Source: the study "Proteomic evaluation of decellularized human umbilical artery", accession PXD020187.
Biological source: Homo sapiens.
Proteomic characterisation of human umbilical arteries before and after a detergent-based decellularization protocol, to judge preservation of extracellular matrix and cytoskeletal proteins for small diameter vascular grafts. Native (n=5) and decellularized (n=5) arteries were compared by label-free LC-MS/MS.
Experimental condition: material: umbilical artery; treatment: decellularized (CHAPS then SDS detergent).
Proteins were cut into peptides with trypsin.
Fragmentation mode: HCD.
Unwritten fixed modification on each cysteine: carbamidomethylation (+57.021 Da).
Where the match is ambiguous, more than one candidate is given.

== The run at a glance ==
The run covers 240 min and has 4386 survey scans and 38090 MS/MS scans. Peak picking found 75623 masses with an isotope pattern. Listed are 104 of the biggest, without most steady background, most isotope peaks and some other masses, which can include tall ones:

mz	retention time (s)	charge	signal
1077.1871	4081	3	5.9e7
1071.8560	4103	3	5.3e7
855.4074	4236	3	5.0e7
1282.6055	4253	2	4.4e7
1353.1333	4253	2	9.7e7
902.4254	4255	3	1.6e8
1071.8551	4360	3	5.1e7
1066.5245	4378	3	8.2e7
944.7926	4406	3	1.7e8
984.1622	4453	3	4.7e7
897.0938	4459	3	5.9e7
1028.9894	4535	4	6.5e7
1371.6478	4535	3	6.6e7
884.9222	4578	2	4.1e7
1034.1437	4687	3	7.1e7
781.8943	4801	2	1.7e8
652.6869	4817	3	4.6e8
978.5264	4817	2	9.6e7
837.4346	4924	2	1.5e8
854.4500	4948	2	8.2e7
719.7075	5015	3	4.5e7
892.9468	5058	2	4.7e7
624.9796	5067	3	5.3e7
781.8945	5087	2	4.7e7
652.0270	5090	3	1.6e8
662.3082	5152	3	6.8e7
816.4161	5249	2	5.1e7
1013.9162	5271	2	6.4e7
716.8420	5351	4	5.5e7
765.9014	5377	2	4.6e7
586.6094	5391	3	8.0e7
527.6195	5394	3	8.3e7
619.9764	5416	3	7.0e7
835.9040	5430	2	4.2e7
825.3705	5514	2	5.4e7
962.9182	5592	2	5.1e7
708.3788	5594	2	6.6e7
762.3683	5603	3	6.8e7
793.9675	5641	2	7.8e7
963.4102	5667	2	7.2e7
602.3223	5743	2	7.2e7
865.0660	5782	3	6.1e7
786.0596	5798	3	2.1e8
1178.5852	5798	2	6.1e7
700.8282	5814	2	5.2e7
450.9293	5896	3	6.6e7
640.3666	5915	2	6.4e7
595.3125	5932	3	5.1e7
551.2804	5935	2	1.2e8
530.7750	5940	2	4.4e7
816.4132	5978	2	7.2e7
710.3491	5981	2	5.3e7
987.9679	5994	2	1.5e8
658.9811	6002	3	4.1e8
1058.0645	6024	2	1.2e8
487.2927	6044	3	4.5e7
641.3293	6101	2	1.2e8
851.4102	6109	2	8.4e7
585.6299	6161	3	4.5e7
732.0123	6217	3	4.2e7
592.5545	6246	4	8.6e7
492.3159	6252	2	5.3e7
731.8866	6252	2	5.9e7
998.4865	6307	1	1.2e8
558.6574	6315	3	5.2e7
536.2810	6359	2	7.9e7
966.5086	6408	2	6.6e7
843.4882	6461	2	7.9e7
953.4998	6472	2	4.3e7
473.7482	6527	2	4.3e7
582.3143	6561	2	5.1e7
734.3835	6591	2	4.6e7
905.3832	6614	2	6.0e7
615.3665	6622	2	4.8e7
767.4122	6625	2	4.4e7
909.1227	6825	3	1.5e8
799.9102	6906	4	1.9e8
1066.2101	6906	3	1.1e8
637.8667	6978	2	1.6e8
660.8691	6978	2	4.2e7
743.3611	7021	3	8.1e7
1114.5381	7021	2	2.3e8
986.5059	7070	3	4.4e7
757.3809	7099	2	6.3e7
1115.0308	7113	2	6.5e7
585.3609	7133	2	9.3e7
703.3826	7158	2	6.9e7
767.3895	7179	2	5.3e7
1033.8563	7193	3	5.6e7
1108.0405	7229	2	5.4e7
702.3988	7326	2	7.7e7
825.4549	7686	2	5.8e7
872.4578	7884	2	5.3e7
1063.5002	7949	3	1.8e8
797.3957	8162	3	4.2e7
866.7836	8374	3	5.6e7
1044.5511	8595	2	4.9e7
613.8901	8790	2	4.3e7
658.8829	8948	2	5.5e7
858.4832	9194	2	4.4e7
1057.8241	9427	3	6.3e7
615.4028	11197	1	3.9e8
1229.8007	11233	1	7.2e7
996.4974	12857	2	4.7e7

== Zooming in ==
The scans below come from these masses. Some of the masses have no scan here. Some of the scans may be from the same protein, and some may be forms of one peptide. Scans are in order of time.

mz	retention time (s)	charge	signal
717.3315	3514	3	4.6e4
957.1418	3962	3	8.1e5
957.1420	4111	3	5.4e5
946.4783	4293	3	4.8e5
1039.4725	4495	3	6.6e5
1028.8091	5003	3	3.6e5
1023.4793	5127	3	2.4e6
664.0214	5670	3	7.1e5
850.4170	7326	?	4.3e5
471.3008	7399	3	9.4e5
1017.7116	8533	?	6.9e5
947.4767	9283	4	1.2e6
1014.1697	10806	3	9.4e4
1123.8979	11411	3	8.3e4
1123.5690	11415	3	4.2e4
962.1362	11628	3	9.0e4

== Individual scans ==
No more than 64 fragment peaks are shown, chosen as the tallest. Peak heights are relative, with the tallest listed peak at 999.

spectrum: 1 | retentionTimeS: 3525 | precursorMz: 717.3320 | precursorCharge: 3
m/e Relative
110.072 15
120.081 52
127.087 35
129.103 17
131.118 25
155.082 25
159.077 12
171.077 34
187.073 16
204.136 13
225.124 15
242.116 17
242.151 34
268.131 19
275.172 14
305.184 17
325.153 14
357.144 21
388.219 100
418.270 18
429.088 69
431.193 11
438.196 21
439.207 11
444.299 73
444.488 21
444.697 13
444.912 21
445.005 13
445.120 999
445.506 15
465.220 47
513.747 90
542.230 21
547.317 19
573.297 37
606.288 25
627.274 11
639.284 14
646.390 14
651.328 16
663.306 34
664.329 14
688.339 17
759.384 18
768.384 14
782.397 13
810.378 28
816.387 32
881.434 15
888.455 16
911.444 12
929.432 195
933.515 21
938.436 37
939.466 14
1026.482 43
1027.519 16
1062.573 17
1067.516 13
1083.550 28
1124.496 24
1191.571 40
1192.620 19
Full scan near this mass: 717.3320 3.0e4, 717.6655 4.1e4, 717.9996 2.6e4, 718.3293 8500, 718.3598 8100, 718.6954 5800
Interpreted peaks:
mz,ion
110.072,immonium H
129.103,y1-H2O
663.306,y5
768.384,b7
881.434,b8
929.432,y16-H2O 2+
938.436,b16 2+
Matches:
1) NCPSPVLIDCPHPNCNKK, probability 60%
2) something else, probability 40%
From: Zinc finger protein 609 (ZNF609, O15014), if the peptide is right

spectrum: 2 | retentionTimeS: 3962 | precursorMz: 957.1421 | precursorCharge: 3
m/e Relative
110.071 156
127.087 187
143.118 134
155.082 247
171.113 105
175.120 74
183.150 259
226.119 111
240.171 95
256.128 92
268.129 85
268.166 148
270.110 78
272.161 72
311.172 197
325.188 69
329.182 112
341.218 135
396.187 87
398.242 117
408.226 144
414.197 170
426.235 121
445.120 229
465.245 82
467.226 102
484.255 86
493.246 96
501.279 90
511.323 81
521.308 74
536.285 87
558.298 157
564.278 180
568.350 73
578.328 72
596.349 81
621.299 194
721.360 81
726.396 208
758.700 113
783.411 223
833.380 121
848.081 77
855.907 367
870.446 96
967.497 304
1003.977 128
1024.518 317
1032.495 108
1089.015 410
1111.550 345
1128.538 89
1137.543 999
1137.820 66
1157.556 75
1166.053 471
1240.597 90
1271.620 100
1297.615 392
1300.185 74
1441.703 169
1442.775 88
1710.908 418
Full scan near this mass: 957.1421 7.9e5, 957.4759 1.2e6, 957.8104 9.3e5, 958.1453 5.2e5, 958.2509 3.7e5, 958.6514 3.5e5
Interpreted peaks: no ion series assigned
Matches: not identified

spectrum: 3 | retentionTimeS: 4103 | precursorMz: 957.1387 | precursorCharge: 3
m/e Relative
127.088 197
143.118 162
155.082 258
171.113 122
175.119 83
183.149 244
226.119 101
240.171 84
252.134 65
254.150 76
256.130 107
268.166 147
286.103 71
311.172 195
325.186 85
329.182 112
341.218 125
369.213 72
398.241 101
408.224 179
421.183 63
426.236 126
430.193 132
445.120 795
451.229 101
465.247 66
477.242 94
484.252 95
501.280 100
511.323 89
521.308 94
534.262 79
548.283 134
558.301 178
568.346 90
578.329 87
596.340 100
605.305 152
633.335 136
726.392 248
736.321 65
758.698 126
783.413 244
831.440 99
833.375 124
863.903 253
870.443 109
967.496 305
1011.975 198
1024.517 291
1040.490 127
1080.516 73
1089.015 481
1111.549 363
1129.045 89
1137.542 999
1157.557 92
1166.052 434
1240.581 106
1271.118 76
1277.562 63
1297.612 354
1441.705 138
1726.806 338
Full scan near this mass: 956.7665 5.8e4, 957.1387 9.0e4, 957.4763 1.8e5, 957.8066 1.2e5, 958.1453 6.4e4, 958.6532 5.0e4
Interpreted peaks: no ion series assigned
Matches: unknown

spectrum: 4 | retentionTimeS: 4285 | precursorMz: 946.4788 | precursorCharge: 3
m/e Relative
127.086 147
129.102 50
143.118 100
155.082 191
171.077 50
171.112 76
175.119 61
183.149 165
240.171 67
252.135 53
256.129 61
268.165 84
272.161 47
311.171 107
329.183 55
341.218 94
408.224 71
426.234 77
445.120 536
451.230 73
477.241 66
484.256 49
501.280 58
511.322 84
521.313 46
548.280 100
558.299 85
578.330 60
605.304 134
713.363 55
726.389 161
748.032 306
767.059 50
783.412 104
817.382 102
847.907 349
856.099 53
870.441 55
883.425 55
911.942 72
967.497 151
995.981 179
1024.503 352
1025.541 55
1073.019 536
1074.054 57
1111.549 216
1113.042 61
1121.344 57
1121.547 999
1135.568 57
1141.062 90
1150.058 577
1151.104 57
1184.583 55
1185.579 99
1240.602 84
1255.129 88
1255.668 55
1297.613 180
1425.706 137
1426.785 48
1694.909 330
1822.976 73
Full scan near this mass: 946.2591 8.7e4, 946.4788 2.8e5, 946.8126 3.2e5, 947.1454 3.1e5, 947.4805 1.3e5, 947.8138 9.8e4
Interpreted peaks:
mz,ion
127.086,int GP-CO
143.118,a2
155.082,int GP
171.112,b2
175.119,y1
252.135,int GPP
256.129,int TGP
268.165,int GPI
272.161,b3
311.171,b4-H2O
329.183,b4
408.224,b5-H2O
426.234,b5
451.230,int PGPAGA
477.241,int PPGPAG
484.256,y11 2+
501.280,y5
521.313,b6-H2O
558.299,y6
578.330,b7-H2O
713.363,y16 2+
726.389,y8
783.412,y9
847.907,y19 2+
856.099,y30 3+
870.441,y10
883.425,y20 2+
911.942,y21 2+
967.497,y11
995.981,y23 2+
1073.019,y25 2+
1111.549,y13
1113.042,y26-NH3 2+
1121.547,y26 2+
1141.062,y27-H2O 2+
1150.058,y27 2+
1240.602,y14
1255.129,y29 2+
1297.613,y15
1425.706,y16
Matches:
1) GLTGPIGPPGPAGAPGDKGESGPSGPAGPTGAR, probability 99%
From: Collagen alpha-1(I) chain (COL1A1, P02452)

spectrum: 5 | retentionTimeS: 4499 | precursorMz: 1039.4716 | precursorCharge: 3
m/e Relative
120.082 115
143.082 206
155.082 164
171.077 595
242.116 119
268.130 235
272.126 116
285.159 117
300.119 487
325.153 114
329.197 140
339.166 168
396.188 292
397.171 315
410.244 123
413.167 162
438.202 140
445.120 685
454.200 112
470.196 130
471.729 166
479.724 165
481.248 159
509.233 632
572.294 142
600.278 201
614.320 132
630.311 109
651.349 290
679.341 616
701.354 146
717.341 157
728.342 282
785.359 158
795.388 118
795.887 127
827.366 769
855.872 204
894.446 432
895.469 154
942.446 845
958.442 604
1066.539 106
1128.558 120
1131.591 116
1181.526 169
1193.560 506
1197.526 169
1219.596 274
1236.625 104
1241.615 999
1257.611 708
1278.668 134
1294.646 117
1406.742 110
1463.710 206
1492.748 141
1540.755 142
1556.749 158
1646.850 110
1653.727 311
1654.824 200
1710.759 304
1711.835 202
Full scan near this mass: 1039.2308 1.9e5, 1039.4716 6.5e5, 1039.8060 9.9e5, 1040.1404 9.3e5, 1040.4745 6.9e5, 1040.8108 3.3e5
Interpreted peaks:
mz,ion
120.082,immonium F
242.116,int P[Oxidation]GA
268.130,int P[Oxidation]GP
300.119,int GEP[Oxidation]
325.153,int GPP[Oxidation]G
329.197,y3
339.166,int PP[Oxidation]GA
396.188,int P[Oxidation]GPQ
397.171,int P[Oxidation]PGE
413.167,int P[Oxidation]GEP[Oxidation]
438.202,int P[Oxidation]GPP[Oxidation]G
454.200,int PGEP[Oxidation]G
470.196,int P[Oxidation]GEP[Oxidation]G
479.724,y10 2+
509.233,int P[Oxidation]GPP[Oxidation]GA
600.278,int P[Oxidation]GPQGF
630.311,y6
651.349,a8
679.341,b8
717.341,y7
827.366,y17 2+
855.872,y18 2+
894.446,y10-CH4SO
958.442,y10
1193.560,y13-CH4SO
1463.710,b16
1653.727,y17
1710.759,y18
Matches:
1) GLP[Oxidation]GPP[Oxidation]GAP[Oxidation]GPQGFQGP[Oxidation]PGEP[Oxidation]GEP[Oxidation]GASGPM[Oxidation]GPR, probability 30%
2) something else, probability 70%
From: Collagen alpha-1(I) chain (COL1A1, P02452), if the peptide is right

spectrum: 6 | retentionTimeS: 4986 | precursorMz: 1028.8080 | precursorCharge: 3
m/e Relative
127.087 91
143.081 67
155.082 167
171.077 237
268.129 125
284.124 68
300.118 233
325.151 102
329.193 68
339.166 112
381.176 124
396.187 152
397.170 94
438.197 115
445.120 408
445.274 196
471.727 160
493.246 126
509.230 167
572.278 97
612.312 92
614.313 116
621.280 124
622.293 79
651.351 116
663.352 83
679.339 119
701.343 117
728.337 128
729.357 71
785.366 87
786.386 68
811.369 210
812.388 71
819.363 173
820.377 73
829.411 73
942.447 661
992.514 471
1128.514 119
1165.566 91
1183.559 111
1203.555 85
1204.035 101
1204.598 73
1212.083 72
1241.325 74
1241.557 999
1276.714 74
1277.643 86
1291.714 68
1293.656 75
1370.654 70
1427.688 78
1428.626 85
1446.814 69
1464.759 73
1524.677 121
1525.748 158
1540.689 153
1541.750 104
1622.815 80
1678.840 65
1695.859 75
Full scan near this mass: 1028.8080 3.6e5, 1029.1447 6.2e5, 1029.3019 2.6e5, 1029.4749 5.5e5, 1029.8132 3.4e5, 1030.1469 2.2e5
Interpreted peaks:
mz,ion
268.129,int P[Oxidation]GP
300.118,int P[Oxidation]GE
325.151,int GPP[Oxidation]G
329.193,y3
339.166,int PP[Oxidation]GA
381.176,int P[Oxidation]GPP[Oxidation]
396.187,int QGPP[Oxidation]
397.170,int PP[Oxidation]GE
438.197,int P[Oxidation]GPP[Oxidation]G
471.727,y10 2+
493.246,int PP[Oxidation]GAPG
509.230,int P[Oxidation]GPP[Oxidation]GA
614.313,y6
621.280,y13 2+
651.351,a8
679.339,b8
701.343,y7
811.369,y9-H2O
812.388,y9-NH3
819.363,y17 2+
829.411,y9
942.447,y10
1128.514,y12
1203.555,y25 2+
1241.557,y13
1540.689,y16
Matches:
1) GLP[Oxidation]GPP[Oxidation]GAPGPQGFQGPP[Oxidation]GEP[Oxidation]GEP[Oxidation]GASGPMGPR, probability 25%
2) GLP[Oxidation]GPPGAP[Oxidation]GPQGFQGPP[Oxidation]GEP[Oxidation]GEP[Oxidation]GASGPMGPR, probability 10%
3) something else, probability 65%
The doubt is over which residue is modified.
From: Collagen alpha-1(I) chain (COL1A1, P02452), if the peptide is right

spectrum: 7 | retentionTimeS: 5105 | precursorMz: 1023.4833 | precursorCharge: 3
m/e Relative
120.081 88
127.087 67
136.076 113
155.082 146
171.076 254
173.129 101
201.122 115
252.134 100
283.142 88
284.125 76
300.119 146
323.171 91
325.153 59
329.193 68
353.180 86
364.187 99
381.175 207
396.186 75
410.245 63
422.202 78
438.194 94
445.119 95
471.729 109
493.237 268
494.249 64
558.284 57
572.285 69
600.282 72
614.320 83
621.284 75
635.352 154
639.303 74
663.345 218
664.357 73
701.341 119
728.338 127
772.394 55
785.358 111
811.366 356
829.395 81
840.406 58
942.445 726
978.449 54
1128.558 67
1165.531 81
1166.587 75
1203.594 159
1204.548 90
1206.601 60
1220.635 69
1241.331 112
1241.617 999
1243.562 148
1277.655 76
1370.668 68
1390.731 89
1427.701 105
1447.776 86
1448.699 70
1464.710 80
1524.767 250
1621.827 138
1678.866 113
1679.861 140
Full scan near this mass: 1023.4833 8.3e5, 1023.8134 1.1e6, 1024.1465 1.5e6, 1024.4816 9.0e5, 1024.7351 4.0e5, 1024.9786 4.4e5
Interpreted peaks:
mz,ion
120.081,immonium F
252.134,int GPP
283.142,int GPQ
284.125,int PGE
300.119,int GEP[Oxidation]
323.171,b4-H2O
329.193,y3
381.175,int PPGE
396.186,int P[Oxidation]GPQ
422.202,int P[Oxidation]GPPG
471.729,y10 2+
493.237,int P[Oxidation]GPPGA
494.249,int P[Oxidation]GPPGA M+1
600.282,int P[Oxidation]GPQGF
621.284,y13 2+
635.352,a8
663.345,b8
664.357,b8 M+1
701.341,y7
811.366,y17 2+
829.395,y9
942.445,y10
Matches:
1) GLP[Oxidation]GPPGAP[Oxidation]GPQGFQGPPGEP[Oxidation]GEP[Oxidation]GASGPMGPR, probability 35%
2) something else, probability 65%
From: Collagen alpha-1(I) chain (COL1A1, P02452), if the peptide is right

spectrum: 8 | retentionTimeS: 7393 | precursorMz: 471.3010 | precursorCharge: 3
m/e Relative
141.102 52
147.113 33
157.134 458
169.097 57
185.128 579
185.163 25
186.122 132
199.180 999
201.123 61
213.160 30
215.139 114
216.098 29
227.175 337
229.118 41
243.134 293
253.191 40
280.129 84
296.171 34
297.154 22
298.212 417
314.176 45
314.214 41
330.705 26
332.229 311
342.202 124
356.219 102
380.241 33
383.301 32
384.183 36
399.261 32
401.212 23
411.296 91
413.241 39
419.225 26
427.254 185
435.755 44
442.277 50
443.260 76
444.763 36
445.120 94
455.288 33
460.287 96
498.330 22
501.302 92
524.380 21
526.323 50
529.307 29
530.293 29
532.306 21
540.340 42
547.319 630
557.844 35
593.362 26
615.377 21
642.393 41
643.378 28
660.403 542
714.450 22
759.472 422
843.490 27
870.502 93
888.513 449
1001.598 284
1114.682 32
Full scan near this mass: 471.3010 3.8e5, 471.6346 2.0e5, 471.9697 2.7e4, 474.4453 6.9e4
Interpreted peaks:
mz,ion
147.113,y1
199.180,a2
227.175,b2
298.212,b3
356.219,int ELL
380.241,y7 2+
399.261,a4
427.254,b4
540.340,b5
557.844,y10 2+
593.362,y11 2+
759.472,y7
1114.682,y10
Matches:
1) LIAELLSRAKAVK, probability 55%
2) ALLLLLAERFPR, probability 35%
Another sequence also explains some of the peaks.
From: A-kinase anchor protein 17A (AKAP17A, Q02040), if the peptide is right

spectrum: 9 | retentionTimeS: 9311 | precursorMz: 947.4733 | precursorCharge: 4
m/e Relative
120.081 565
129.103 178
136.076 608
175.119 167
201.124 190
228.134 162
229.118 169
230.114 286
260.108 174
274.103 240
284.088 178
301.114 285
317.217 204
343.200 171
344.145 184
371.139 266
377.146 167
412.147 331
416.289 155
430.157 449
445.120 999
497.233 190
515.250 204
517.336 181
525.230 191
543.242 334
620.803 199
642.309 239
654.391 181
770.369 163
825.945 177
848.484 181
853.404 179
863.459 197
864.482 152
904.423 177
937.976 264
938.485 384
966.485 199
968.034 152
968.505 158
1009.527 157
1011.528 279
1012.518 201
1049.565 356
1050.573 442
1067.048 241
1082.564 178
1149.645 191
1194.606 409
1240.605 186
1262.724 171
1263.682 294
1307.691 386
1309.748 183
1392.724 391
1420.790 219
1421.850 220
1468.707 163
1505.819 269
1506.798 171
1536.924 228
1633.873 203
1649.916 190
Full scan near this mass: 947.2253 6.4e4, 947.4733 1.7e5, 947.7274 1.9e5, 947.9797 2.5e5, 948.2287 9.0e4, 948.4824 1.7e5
Interpreted peaks:
mz,ion
120.081,immonium F
129.103,y1-H2O
136.076,immonium Y
201.124,int VT
228.134,int LN
229.118,int N[Deamidated]L
230.114,int TQ
274.103,a3
284.088,b3-H2O
301.114,int GDQ
317.217,y3
343.200,int TQL
344.145,int DN[Deamidated]L
412.147,b4-H2O
416.289,y4
430.157,b4
515.250,a5
517.336,y5
525.230,b5-H2O
543.242,b5
642.309,b6
654.391,y6
770.369,b8
848.484,y8
853.404,b9-H2O
966.485,b10-H2O
1011.528,y19 2+
1067.048,y20-NH3 2+
1194.606,y11
1307.691,y12
1420.790,y13
Matches:
1) EGDQIVGATIYFDN[Deamidated]LQSGEVTQLLNTMGHHTVGLK, probability 35%
2) EGDQIVGATIYFDNLQSGEVTQLLNTMGHHTVGLK picked at isotope +1, probability 30%
3) EGDQIVGATIYFDNLQ[Deamidated]SGEVTQLLNTMGHHTVGLK, probability 15%
4) EGDQIVGATIYFDNLQSGEVTQ[Deamidated]LLNTMGHHTVGLK, probability 5%
From: Neuroblast differentiation-associated protein AHNAK (AHNAK, Q09666)

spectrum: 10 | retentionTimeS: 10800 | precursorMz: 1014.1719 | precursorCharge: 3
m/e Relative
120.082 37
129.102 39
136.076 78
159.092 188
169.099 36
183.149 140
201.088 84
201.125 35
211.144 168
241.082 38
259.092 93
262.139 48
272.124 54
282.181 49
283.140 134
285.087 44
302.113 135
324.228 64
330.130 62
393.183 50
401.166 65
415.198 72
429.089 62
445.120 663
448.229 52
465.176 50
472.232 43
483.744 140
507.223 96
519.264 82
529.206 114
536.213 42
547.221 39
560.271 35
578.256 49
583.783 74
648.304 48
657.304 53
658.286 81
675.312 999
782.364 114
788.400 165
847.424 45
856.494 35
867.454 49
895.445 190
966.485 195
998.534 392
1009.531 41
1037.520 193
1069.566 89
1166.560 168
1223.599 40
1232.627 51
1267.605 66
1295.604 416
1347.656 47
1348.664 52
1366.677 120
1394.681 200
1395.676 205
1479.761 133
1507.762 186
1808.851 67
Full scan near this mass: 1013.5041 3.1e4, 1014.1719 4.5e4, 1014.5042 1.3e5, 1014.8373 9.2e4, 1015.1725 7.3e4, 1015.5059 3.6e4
Interpreted peaks: no ion series assigned
Matches: unidentified

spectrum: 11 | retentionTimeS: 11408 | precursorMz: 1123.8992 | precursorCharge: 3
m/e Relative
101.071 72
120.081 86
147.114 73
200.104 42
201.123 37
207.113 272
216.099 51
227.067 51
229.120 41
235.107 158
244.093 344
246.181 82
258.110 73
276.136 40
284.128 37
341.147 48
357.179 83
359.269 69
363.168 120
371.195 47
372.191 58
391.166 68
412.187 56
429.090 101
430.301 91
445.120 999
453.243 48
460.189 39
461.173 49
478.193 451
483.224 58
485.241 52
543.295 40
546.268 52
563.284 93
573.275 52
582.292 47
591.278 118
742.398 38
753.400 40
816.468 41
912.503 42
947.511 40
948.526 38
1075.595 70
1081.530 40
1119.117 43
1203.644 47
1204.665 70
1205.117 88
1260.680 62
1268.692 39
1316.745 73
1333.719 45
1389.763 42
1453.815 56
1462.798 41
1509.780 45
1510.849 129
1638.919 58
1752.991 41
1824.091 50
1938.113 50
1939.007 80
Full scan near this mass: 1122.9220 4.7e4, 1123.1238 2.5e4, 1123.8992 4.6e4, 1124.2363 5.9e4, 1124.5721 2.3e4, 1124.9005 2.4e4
Interpreted peaks:
mz,ion
101.071,immonium Q
120.081,immonium F
147.114,y1
207.113,a2
235.107,b2
246.181,y2
357.179,int QDI
359.269,y3
363.168,b3
371.195,int LEQ
372.191,int QTAA
391.166,int FQD
430.301,y4
460.189,b4-H2O
461.173,b4-NH3
478.193,b4
563.284,a5
573.275,b5-H2O
591.278,b5
816.468,y7
947.511,y8
948.526,y8 M+1
1203.644,y10
1204.665,y22 2+
1268.692,y23 2+
1316.745,y11
1389.763,y25 2+
Matches:
1) SFQDILEQTAAQVDALQGHLQQMEQEALVK picked at isotope +1, probability 70%
2) SFQDILEQTAAQVDALQ[Deamidated]GHLQQMEQEALVK, probability 15%
3) something else, probability 15%
A deamidated peptide is hard to tell from a heavier isotope of the unmodified one.
From: Microtubule-actin cross-linking factor 1, isoforms 1/2/3/4/5 (MACF1, Q9UPN3)

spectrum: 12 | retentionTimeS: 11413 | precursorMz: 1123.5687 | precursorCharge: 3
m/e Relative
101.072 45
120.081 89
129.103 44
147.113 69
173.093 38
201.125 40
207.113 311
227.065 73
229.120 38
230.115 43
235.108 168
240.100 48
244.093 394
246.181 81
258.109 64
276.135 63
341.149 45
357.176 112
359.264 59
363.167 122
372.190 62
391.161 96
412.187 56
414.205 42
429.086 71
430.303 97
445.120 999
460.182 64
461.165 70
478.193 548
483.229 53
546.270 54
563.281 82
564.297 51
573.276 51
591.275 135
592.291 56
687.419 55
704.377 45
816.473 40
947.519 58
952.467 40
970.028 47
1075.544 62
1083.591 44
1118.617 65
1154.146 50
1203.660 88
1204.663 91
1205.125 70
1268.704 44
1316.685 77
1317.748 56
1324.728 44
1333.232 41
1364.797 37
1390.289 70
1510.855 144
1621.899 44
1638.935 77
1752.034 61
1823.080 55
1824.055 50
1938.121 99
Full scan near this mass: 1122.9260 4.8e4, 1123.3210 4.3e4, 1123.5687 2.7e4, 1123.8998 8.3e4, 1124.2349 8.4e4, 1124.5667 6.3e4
Interpreted peaks:
mz,ion
101.072,immonium Q
120.081,immonium F
129.103,y1-H2O
147.113,y1
207.113,a2
235.108,b2
246.181,y2
357.176,int QDI
359.264,y3
363.167,b3
372.190,int QTAA
391.161,int FQD
414.205,int AQVD
430.303,y4
460.182,b4-H2O
461.165,b4-NH3
478.193,b4
563.281,a5
573.276,b5-H2O
591.275,b5
687.419,y6
704.377,b6
1075.544,y9
1316.685,y11
Matches:
1) SFQDILEQTAAQVDALQGHLQQMEQEALVK, probability 99%
From: Microtubule-actin cross-linking factor 1, isoforms 1/2/3/4/5 (MACF1, Q9UPN3)

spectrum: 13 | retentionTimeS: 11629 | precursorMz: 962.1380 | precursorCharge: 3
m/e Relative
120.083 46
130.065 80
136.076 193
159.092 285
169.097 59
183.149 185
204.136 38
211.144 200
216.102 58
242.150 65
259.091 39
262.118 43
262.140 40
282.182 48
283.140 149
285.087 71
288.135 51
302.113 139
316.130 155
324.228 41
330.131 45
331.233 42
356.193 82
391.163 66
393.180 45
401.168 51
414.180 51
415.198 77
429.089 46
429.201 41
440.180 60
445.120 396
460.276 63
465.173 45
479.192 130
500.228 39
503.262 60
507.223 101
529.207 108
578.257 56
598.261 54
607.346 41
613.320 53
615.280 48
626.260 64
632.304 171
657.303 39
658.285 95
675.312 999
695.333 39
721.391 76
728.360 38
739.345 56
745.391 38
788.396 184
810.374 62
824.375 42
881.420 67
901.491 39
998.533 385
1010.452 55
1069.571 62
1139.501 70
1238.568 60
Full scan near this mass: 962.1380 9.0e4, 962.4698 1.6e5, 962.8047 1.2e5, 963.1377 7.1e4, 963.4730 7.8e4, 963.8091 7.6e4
Interpreted peaks: no ion series assigned
Matches: unknown

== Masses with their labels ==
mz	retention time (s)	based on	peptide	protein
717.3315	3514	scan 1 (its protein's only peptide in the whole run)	NCPSPVLIDCPHPNCNKK (uncertain)	ZNF609, if the peptide is right (rests on one peptide)
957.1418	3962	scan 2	unknown	-
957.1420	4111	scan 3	unknown	-
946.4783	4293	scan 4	GLTGPIGPPGPAGAPGDKGESGPSGPAGPTGAR	COL1A1
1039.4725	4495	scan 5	GLP[Oxidation]GPP[Oxidation]GAP[Oxidation]GPQGFQGP[Oxidation]PGEP[Oxidation]GEP[Oxidation]GASGPM[Oxidation]GPR (only a guess)	COL1A1, if the peptide is right
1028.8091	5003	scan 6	GLP[Oxidation]GPP[Oxidation]GAPGPQGFQGPP[Oxidation]GEP[Oxidation]GEP[Oxidation]GASGPMGPR (only a guess)	COL1A1, if the peptide is right
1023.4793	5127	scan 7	GLP[Oxidation]GPPGAP[Oxidation]GPQGFQGPPGEP[Oxidation]GEP[Oxidation]GASGPMGPR (only a guess)	COL1A1, if the peptide is right
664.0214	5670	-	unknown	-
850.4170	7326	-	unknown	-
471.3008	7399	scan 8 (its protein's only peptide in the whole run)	LIAELLSRAKAVK (uncertain)	AKAP17A, if the peptide is right (rests on one peptide)
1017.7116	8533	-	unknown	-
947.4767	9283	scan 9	EGDQIVGATIYFDN[Deamidated]LQSGEVTQLLNTMGHHTVGLK (modification uncertain)	AHNAK
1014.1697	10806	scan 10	unknown	-
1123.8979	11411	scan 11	SFQDILEQTAAQVDALQGHLQQMEQEALVK picked at isotope +1 (uncertain)	MACF1
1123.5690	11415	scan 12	SFQDILEQTAAQVDALQGHLQQMEQEALVK	MACF1
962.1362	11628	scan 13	unknown	-